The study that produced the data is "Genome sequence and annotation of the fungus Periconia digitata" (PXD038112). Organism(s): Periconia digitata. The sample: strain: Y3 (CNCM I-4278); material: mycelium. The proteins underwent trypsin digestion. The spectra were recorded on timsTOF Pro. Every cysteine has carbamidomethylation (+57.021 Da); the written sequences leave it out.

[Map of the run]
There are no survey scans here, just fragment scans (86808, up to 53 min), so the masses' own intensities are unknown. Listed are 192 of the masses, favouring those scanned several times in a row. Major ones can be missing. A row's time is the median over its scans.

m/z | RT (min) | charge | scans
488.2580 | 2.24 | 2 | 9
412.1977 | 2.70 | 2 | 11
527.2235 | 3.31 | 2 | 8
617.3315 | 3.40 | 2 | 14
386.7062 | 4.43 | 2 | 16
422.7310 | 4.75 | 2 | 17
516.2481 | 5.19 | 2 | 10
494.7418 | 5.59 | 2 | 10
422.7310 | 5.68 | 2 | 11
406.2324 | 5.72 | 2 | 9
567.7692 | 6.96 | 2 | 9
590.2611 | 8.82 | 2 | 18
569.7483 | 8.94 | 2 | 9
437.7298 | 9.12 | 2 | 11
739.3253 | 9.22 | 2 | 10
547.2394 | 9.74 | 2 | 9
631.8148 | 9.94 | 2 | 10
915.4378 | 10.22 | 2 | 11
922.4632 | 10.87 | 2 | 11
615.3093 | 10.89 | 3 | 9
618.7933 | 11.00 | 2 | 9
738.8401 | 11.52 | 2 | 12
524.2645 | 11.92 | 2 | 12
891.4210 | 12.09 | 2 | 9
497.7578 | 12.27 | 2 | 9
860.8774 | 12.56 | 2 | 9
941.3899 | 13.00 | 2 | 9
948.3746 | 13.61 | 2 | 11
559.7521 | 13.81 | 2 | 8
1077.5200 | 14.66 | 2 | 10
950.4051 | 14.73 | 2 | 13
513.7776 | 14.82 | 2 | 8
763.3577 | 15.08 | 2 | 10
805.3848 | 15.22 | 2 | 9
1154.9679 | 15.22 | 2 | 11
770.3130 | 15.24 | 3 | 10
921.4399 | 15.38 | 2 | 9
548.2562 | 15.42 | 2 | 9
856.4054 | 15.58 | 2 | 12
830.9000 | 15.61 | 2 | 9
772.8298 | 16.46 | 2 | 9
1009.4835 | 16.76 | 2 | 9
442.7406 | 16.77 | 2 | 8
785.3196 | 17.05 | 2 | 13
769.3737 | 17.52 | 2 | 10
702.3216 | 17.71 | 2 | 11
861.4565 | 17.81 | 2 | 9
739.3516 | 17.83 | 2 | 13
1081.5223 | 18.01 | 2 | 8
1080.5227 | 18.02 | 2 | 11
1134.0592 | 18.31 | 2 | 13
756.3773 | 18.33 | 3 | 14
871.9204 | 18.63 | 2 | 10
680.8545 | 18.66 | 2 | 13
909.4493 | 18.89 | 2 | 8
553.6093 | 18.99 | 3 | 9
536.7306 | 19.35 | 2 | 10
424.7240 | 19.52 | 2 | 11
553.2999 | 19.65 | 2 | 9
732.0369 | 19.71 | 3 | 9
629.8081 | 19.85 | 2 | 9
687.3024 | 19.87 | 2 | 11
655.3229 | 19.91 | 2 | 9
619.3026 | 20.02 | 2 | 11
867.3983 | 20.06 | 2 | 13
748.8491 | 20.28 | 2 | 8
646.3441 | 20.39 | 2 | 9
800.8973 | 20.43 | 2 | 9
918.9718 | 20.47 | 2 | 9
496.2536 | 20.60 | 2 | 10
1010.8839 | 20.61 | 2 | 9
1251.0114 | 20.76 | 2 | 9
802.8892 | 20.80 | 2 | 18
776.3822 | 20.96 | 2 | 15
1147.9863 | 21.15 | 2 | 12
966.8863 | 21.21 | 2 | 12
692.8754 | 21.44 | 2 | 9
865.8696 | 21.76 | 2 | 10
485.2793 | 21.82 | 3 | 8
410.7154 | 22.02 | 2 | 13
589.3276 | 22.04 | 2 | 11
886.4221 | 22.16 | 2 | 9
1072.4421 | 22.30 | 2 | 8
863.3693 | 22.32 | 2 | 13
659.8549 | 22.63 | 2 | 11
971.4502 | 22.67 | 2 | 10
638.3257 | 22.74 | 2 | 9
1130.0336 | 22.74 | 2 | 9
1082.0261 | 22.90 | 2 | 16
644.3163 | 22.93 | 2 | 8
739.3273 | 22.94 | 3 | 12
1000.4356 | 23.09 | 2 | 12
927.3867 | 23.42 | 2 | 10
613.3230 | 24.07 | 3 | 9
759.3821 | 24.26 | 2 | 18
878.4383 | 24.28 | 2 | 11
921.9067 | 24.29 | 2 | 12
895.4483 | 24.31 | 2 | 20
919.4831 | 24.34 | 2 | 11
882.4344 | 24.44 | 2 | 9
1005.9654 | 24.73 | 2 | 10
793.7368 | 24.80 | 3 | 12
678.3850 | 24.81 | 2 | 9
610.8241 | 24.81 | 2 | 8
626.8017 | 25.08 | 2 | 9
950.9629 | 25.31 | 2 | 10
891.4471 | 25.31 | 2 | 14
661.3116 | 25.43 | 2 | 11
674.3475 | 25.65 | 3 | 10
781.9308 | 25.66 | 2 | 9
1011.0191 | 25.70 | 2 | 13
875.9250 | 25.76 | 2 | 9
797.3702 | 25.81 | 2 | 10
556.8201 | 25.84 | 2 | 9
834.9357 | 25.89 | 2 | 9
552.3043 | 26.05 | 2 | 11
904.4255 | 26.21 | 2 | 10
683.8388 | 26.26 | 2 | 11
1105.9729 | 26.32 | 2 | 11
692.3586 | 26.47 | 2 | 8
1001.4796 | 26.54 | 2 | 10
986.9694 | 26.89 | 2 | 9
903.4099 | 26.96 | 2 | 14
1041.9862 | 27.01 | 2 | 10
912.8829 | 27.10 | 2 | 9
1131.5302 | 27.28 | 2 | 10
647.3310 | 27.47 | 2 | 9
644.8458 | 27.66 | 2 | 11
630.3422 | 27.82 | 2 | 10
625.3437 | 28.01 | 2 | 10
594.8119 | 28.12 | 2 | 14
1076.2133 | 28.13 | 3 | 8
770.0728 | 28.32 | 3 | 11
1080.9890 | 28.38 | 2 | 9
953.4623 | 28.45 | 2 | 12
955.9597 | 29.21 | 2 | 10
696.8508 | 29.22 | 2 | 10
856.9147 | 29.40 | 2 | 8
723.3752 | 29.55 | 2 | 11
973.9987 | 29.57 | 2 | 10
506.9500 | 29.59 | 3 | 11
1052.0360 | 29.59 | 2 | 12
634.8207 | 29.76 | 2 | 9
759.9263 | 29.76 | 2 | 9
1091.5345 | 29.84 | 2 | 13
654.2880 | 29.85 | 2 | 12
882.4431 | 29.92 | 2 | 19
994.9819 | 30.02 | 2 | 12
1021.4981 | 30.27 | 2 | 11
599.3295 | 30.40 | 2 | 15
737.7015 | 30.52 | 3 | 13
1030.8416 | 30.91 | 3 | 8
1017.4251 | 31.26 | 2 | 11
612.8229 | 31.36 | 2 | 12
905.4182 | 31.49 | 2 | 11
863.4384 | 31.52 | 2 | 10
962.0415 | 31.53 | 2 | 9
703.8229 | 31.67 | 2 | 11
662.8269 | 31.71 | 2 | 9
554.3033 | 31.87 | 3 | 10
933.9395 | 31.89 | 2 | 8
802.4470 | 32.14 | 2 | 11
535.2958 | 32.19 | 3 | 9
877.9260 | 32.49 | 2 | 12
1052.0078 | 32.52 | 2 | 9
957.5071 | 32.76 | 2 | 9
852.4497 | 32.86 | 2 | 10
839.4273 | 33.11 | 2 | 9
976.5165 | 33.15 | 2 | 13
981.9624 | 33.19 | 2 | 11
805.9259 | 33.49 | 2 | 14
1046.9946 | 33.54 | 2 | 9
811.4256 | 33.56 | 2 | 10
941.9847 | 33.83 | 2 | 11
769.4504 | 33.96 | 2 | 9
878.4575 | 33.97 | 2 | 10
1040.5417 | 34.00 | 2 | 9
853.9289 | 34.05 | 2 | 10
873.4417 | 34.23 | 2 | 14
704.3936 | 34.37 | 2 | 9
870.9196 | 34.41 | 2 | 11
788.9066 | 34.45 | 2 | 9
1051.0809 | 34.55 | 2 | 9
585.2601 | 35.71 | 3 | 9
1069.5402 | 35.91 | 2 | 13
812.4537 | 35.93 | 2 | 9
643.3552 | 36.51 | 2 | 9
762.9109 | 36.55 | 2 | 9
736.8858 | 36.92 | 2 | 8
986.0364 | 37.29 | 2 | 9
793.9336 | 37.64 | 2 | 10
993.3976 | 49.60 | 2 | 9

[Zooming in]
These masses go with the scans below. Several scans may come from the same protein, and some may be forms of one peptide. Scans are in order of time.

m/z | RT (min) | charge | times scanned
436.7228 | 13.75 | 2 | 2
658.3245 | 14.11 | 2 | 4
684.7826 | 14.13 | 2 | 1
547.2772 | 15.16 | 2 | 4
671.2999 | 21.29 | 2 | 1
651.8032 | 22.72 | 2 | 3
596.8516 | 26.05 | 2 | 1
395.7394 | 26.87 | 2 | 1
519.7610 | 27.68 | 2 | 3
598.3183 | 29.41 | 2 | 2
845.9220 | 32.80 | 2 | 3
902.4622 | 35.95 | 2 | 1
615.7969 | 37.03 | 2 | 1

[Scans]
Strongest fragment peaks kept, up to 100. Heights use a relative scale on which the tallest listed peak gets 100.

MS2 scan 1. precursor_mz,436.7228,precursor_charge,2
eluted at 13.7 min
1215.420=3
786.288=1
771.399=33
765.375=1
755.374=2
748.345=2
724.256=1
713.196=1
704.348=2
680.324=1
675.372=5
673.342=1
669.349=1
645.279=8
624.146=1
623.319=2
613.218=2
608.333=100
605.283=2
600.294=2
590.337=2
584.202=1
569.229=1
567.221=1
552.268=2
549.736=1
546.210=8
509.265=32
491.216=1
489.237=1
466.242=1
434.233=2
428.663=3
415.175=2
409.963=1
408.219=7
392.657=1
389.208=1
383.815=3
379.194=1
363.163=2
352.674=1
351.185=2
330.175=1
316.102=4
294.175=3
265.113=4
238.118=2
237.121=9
Best match: TYVTGGFK (firm)
What each peak is:
mz,ion
237.121,a(2)+
265.113,b(2)+
294.175,y(2)+
363.163,TGGF internal
408.219,y(4)+
509.265,y(5)+
608.333,y(6)+
771.399,y(7)+

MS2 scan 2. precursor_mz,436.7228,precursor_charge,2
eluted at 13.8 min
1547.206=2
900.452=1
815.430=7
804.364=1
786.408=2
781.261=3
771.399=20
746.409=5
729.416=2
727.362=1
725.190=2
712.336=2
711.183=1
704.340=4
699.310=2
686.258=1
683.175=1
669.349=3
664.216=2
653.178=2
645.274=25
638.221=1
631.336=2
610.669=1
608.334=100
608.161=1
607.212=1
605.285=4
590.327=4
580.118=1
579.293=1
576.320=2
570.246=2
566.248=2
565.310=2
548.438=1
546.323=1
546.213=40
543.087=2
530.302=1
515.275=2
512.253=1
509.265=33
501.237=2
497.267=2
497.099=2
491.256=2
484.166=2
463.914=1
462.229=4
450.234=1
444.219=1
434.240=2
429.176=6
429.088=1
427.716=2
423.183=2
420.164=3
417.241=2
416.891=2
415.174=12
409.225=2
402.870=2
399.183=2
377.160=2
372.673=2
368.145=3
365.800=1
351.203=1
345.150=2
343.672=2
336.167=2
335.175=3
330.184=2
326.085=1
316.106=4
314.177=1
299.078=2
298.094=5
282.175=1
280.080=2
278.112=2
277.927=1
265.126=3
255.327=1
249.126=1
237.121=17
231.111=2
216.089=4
Same precursor as scan 1 and at about the same time. Shared peaks include scan 1's y(5)+, y(6)+ and y(7)+.
Best match: TYVTGGFK (good)
What each peak is:
mz,ion
237.121,a(2)+
351.203,y(3)+
427.716,parent-H2O++
491.256,y(5)-H2O+
509.265,y(5)+
590.327,y(6)-H2O+
608.334,y(6)+
771.399,y(7)+

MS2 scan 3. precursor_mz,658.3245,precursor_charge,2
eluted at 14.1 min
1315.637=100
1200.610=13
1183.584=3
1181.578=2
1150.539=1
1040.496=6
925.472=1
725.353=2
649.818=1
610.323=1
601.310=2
Best match: DQRPIDLSDEK (firm)
What each peak is:
mz,ion
610.323,b(5)+
649.818,parent-NH3++
725.353,b(6)+
925.472,b(8)+
1040.496,b(9)+
1183.584,y(10)-NH3+
1200.610,y(10)+
1315.637,parent+

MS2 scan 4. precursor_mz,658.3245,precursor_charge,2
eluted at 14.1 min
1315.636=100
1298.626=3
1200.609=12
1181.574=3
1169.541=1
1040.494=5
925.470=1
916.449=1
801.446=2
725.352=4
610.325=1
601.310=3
Same precursor as scan 3 and at about the same time. Shared peaks include that scan's b(5)+, b(6)+, b(8)+, b(9)+ and y(10)+.
Best match: DQRPIDLSDEK (firm)
What each peak is:
mz,ion
610.325,b(5)+
725.352,b(6)+
916.449,y(8)+
925.470,b(8)+
1040.494,b(9)+
1169.541,b(10)+
1200.609,y(10)+
1315.636,parent+

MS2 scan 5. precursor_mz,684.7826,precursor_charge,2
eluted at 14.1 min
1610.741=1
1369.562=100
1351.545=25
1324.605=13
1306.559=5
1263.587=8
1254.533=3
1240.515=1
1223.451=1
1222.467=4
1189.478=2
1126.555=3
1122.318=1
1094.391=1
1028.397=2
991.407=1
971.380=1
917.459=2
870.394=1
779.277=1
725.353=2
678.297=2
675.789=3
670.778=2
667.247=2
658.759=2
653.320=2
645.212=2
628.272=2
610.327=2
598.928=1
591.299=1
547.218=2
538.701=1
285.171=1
Best match: DQRPIDLSDEK + an iron(III) ion in place of three protons (+52.911 Da) (site open) (tentative)
What each peak is:
mz,ion
538.701,b(9)-NH3++
547.218,b(9)++
591.299,y(5)+
610.327,b(5)+
675.789,parent-H2O++
1222.467,b(10)+

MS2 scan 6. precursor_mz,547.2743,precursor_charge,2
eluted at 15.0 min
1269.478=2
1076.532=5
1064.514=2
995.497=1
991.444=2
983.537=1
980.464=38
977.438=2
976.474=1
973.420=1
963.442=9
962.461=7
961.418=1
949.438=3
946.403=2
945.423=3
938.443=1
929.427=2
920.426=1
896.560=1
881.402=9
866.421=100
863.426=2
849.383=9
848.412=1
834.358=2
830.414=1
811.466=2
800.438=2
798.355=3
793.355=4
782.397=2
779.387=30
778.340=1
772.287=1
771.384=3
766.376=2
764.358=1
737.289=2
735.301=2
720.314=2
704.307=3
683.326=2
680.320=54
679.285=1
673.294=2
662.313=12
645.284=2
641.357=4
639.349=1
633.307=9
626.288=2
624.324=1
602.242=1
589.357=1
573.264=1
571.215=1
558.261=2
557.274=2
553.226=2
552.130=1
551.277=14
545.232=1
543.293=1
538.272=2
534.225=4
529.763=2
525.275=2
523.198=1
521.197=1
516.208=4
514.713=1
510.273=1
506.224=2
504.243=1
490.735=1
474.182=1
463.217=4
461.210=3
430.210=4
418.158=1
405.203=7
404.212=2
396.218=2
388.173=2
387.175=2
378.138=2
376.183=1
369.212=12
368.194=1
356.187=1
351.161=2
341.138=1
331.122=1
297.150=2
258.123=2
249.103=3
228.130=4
Best match: LNSVEFQEK (firm)
What each peak is:
mz,ion
228.130,b(2)+
297.150,b(3)-H2O+
376.183,VEF internal
396.218,b(4)-H2O+
404.212,y(3)+
463.217,SVEF internal
490.735,y(8)++
504.243,VEFQ internal
538.272,parent-H2O++
551.277,y(4)+
662.313,y(5)-H2O+
680.320,y(5)+
779.387,y(6)+
848.412,y(7)-H2O+
866.421,y(7)+
929.427,b(8)-H2O+
962.461,y(8)-H2O+
963.442,y(8)-NH3+
980.464,y(8)+

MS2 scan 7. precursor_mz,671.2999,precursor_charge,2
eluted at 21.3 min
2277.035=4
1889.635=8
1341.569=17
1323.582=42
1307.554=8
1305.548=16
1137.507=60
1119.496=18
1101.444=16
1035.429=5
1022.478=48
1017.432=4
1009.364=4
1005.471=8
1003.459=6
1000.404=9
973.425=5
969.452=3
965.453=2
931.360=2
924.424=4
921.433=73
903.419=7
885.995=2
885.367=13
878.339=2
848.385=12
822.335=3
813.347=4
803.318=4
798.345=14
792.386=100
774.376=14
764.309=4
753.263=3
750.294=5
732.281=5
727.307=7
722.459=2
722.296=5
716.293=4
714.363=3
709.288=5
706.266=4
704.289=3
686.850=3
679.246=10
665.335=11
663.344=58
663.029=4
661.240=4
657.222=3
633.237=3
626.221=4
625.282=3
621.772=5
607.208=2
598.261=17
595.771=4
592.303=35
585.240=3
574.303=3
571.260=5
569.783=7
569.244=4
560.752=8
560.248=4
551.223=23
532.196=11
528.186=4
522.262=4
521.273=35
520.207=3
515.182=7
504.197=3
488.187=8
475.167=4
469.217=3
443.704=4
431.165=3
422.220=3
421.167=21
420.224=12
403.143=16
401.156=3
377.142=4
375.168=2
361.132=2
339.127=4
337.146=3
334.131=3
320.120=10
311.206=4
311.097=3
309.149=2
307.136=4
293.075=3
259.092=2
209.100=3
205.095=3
Best match: GFDTEEAATLCK (firm)
What each peak is:
mz,ion
205.095,b(2)+
259.092,EE internal
307.136,y(2)+
320.120,b(3)+
375.168,TLC internal
420.224,y(3)+
421.167,b(4)+
475.167,DTEE internal
521.273,y(4)+
532.196,b(5)-H2O+
560.248,y(10)-H2O++
560.752,y(10)-NH3++
569.244,y(10)++
574.303,y(5)-H2O+
592.303,y(5)+
661.240,b(6)-H2O+
663.344,y(6)+
679.246,b(6)+
722.296,a(7)+
732.281,b(7)-H2O+
750.294,b(7)+
774.376,y(7)-H2O+
792.386,y(7)+
803.318,b(8)-H2O+
903.419,y(8)-H2O+
921.433,y(8)+
1005.471,y(9)-NH3+
1017.432,b(10)-H2O+
1022.478,y(9)+
1119.496,y(10)-H2O+
1137.507,y(10)+
Apparently also in the isolation window: ELTDSAEEMYR, charge 2, m/z 672.29; its peaks: y(3)+ 469.217, y(4)+ 598.261, y(5)+ 727.307, y(7)+ 885.367, y(9)+ 1101.444

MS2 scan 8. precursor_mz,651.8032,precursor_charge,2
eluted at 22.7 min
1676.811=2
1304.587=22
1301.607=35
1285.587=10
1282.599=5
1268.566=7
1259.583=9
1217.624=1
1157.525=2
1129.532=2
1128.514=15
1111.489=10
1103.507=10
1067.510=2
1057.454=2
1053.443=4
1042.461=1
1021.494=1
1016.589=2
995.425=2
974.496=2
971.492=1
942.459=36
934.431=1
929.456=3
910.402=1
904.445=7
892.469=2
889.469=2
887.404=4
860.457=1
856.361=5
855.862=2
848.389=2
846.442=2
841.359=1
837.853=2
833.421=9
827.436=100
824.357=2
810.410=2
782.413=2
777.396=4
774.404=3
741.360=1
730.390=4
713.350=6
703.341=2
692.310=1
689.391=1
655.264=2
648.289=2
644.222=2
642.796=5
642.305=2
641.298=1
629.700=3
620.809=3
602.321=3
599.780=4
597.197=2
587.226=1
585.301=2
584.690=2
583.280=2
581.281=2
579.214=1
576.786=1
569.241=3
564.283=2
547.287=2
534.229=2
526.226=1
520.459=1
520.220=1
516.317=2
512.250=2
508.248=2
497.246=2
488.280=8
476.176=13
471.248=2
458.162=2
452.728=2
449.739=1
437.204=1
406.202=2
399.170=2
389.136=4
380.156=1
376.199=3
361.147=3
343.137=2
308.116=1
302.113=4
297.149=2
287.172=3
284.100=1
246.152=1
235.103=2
Best match: SSWDPQNLEAR (firm)
What each peak is:
mz,ion
246.152,y(2)+
302.113,WD internal
343.137,b(3)-H2O+
361.147,b(3)+
458.162,b(4)-H2O+
471.248,y(4)-NH3+
476.176,b(4)+
488.280,y(4)+
585.301,y(5)-NH3+
599.780,y(10)-NH3++
602.321,y(5)+
642.796,parent-H2O++
713.350,y(6)-NH3+
730.390,y(6)+
810.410,y(7)-NH3+
827.436,y(7)+
910.402,b(8)-H2O+
942.459,y(8)+
1057.454,b(9)+

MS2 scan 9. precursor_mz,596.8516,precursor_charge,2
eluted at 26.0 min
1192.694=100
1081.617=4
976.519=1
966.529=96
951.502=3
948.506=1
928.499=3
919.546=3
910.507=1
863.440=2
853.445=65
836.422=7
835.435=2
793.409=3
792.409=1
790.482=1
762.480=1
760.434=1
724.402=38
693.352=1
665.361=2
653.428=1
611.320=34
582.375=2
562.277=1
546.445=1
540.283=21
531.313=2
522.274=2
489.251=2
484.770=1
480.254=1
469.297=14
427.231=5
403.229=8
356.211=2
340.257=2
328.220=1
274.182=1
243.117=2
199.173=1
Best match: LIIEIAHEVR (firm)
What each peak is:
mz,ion
274.182,y(2)+
340.257,b(3)+
403.229,y(3)+
427.231,y(7)++
469.297,b(4)+
522.274,y(4)-H2O+
540.283,y(4)+
582.375,b(5)+
611.320,y(5)+
724.402,y(6)+
762.480,a(7)+
790.482,b(7)+
835.435,y(7)-H2O+
836.422,y(7)-NH3+
853.445,y(7)+
948.506,y(8)-H2O+
966.529,y(8)+
1192.694,parent+

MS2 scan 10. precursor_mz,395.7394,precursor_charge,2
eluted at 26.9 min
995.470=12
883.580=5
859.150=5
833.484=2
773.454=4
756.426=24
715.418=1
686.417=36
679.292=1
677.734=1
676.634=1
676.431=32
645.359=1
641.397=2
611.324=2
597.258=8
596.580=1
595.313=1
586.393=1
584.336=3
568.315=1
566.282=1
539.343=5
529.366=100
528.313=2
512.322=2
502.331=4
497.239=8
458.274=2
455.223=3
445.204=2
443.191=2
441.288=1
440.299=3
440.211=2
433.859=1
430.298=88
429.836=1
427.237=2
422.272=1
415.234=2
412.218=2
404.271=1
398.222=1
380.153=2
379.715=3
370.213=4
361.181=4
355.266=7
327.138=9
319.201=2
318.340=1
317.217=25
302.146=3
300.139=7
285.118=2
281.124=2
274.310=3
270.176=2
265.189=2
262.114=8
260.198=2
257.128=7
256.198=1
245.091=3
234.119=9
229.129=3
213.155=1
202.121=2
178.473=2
Best match: NFVLGIK (firm)
What each peak is:
mz,ion
234.119,a(2)+
245.091,b(2)-NH3+
260.198,y(2)+
262.114,b(2)+
265.189,y(5)++
317.217,y(3)+
361.181,b(3)+
430.298,y(4)+
529.366,y(5)+
676.431,y(6)+

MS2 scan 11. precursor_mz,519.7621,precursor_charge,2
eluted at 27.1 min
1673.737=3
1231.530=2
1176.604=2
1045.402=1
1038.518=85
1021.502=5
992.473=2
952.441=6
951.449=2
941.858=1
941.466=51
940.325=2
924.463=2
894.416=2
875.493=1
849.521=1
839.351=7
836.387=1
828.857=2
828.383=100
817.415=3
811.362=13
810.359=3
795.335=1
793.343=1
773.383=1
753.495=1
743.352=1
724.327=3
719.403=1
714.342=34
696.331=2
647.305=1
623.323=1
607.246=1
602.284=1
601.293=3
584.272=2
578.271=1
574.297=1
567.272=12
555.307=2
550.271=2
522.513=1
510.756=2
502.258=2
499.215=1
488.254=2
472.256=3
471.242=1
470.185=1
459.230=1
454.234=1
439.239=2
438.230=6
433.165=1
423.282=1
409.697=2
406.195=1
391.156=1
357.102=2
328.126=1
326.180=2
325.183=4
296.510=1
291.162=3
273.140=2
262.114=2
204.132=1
Best match: PLNFEFSGK (firm)
What each peak is:
mz,ion
204.132,y(2)+
262.114,NF internal
291.162,y(3)+
325.183,b(3)+
391.156,NFE internal
438.230,y(4)+
454.234,b(4)-H2O+
471.242,y(8)++
472.256,b(4)+
510.756,parent-H2O++
567.272,y(5)+
584.272,b(5)-NH3+
601.293,b(5)+
696.331,y(6)-H2O+
714.342,y(6)+
810.359,y(7)-H2O+
811.362,y(7)-NH3+
828.383,y(7)+
941.466,y(8)+
1038.518,parent+

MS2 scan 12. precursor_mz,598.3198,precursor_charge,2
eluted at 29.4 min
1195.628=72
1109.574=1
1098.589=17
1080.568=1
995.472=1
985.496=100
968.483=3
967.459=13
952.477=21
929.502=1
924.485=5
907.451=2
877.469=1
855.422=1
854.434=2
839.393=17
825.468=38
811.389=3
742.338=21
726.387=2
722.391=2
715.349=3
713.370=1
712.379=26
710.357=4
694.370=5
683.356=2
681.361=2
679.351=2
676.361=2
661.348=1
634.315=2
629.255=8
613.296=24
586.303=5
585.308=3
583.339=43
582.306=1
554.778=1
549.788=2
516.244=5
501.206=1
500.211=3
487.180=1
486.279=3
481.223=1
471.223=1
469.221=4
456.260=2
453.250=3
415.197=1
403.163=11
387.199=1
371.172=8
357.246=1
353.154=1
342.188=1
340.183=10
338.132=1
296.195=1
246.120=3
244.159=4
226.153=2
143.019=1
Best match: PICLEPELPK (firm)
What each peak is:
mz,ion
226.153,y(2)-H2O+
244.159,y(2)+
340.183,LEP internal
357.246,y(3)+
371.172,b(3)+
403.163,CLE internal
500.211,CLEP internal
516.244,ICLE internal
549.788,y(9)++
583.339,y(5)+
613.296,b(5)+
694.370,y(6)-H2O+
710.357,b(6)+
712.379,y(6)+
825.468,y(7)+
839.393,b(7)+
924.485,a(8)+
952.477,b(8)+
968.483,y(8)-NH3+
985.496,y(8)+
1080.568,y(9)-H2O+
1098.589,y(9)+
1195.628,parent+

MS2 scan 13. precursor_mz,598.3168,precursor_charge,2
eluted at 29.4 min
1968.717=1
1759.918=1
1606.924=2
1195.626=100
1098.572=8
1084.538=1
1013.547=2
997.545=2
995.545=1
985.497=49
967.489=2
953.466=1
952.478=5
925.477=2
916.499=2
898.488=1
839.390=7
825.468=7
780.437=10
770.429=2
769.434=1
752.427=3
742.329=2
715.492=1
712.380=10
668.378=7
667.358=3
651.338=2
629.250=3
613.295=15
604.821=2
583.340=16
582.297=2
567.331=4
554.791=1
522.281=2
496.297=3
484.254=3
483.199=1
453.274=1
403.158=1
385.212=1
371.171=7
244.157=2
Same precursor as scan 12 and at about the same time. Shared peaks include that scan's b(5)+, b(7)+, b(8)+, y(5)+, y(6)+, y(7)+, y(8)+ and y(9)+.
Best match: PICLEPELPK (firm)
What each peak is:
mz,ion
371.171,b(3)+
403.158,CLE internal
484.254,b(4)+
583.340,y(5)+
613.295,b(5)+
712.380,y(6)+
825.468,y(7)+
839.390,b(7)+
952.478,b(8)+
967.489,y(8)-H2O+
985.497,y(8)+
1098.572,y(9)+
1195.626,parent+

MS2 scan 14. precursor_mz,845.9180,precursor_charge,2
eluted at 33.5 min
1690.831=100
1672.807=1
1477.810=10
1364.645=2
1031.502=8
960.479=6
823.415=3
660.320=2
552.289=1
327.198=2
Best match: NVIEGFAHAAEYLEK (good)
What each peak is:
mz,ion
327.198,b(3)+
552.289,y(4)+
660.320,b(6)+
823.415,y(7)+
960.479,y(8)+
1031.502,y(9)+
1364.645,y(12)+
1690.831,parent+

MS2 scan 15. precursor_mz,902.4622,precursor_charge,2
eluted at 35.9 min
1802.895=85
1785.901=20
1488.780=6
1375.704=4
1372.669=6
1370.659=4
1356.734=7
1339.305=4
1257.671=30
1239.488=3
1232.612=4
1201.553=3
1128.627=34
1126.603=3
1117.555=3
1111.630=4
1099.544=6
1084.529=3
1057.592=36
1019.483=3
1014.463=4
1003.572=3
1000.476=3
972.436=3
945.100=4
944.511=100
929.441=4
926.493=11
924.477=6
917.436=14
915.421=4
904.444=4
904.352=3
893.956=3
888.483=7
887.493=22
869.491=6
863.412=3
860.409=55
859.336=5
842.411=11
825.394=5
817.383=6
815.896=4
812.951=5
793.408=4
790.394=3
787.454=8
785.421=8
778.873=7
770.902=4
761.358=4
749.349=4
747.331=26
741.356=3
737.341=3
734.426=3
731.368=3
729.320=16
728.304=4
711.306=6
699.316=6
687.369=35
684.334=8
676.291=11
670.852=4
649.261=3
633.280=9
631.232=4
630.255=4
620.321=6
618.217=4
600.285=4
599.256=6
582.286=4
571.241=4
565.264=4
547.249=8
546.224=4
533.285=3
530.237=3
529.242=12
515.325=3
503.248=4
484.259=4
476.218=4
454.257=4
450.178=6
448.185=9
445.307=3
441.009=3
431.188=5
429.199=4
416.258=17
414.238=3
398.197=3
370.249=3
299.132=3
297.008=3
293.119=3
Best match: SASAMVEALGTVDGVGLAR (firm)
What each peak is:
mz,ion
299.132,b(4)-H2O+
416.258,y(4)+
448.185,b(5)+
515.325,y(5)+
529.242,b(6)-H2O+
547.249,b(6)+
676.291,b(7)+
687.369,y(7)+
729.320,b(8)-H2O+
747.331,b(8)+
770.902,y(16)-H2O++
842.411,b(9)-H2O+
860.409,b(9)+
869.491,y(9)-H2O+
887.493,y(9)+
893.956,parent-NH3++
917.436,b(10)+
926.493,y(10)-H2O+
944.511,y(10)+
1000.476,b(11)-H2O+
1057.592,y(11)+
1099.544,b(12)-H2O+
1117.555,b(12)+
1128.627,y(12)+
1257.671,y(13)+
1356.734,y(14)+
1370.659,b(15)-H2O+

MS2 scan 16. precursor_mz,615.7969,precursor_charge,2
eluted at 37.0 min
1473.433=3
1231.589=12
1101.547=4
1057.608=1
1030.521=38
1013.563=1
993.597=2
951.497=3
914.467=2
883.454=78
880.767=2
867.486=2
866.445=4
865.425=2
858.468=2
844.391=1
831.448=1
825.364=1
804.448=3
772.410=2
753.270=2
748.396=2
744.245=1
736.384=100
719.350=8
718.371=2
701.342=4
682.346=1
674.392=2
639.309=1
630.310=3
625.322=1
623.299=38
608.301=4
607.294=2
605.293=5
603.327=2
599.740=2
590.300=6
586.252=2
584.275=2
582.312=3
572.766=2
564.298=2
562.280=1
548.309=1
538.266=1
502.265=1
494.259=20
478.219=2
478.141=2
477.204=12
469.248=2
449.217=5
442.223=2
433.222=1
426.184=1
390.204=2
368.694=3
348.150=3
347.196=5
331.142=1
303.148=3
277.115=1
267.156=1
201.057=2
Best match: EAFFLEFAEK (firm)
What each peak is:
mz,ion
277.115,EF internal
303.148,y(5)-H2O++
347.196,y(3)+
348.150,b(3)+
368.694,y(6)++
433.222,y(7)-H2O++
442.223,y(7)++
477.204,b(4)-H2O+
494.259,y(4)+
590.300,b(5)-H2O+
605.293,y(5)-H2O+
607.294,parent-NH3++
608.301,b(5)+
623.299,y(5)+
718.371,y(6)-H2O+
719.350,b(6)-H2O+
736.384,y(6)+
865.425,y(7)-H2O+
866.445,y(7)-NH3+
883.454,y(7)+
1030.521,y(8)+
1101.547,y(9)+

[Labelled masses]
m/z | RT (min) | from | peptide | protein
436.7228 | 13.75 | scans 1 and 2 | TYVTGGFK | NADH:flavin oxidoreductase/NADH oxidase N-terminal domain-containing protein (A0A9W4XPU7)
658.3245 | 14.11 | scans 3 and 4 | DQRPIDLSDEK | NADH:flavin oxidoreductase/NADH oxidase N-terminal domain-containing protein (A0A9W4XPU7)
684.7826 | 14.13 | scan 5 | DQRPIDLSDEK with an iron(III) ion in place of three protons (+52.911 Da) (unlocalised) (only a guess) | NADH:flavin oxidoreductase/NADH oxidase N-terminal domain-containing protein (A0A9W4XPU7), if the peptide is right
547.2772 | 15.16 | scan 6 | LNSVEFQEK | NADH:flavin oxidoreductase/NADH oxidase N-terminal domain-containing protein (A0A9W4XPU7)
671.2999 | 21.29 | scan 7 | GFDTEEAATLCK | NADH:flavin oxidoreductase/NADH oxidase N-terminal domain-containing protein (A0A9W4XPU7)
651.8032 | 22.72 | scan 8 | SSWDPQNLEAR | NADH:flavin oxidoreductase/NADH oxidase N-terminal domain-containing protein (A0A9W4XPU7)
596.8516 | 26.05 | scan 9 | LIIEIAHEVR | NADH:flavin oxidoreductase/NADH oxidase N-terminal domain-containing protein (A0A9W4XPU7)
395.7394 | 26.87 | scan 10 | NFVLGIK | NADH:flavin oxidoreductase/NADH oxidase N-terminal domain-containing protein (A0A9W4XPU7)
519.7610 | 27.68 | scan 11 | PLNFEFSGK | NADH:flavin oxidoreductase/NADH oxidase N-terminal domain-containing protein (A0A9W4XPU7)
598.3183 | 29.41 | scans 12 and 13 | PICLEPELPK | NADH:flavin oxidoreductase/NADH oxidase N-terminal domain-containing protein (A0A9W4XPU7)
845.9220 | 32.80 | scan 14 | NVIEGFAHAAEYLEK | NADH:flavin oxidoreductase/NADH oxidase N-terminal domain-containing protein (A0A9W4XPU7)
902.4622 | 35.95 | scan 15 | SASAMVEALGTVDGVGLAR | NADH:flavin oxidoreductase/NADH oxidase N-terminal domain-containing protein (A0A9W4XPU7)
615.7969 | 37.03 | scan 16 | EAFFLEFAEK | NADH:flavin oxidoreductase/NADH oxidase N-terminal domain-containing protein (A0A9W4XPU7)

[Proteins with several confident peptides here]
- Scans 1, 2, 3, 4, 6, 7, 8, 9, 10, 11, 12, 13, 14, 15 and 16: 12 peptides of NADH:flavin oxidoreductase/NADH oxidase N-terminal domain-containing protein (PDIGIT_LOCUS1247, A0A9W4XPU7). These scans cover residues 19-27, 43-53, 172-186, 227-236, 242-269, 302-311, 321-357 and 394-404 of its 449 residues. Scan 5 may belong here too.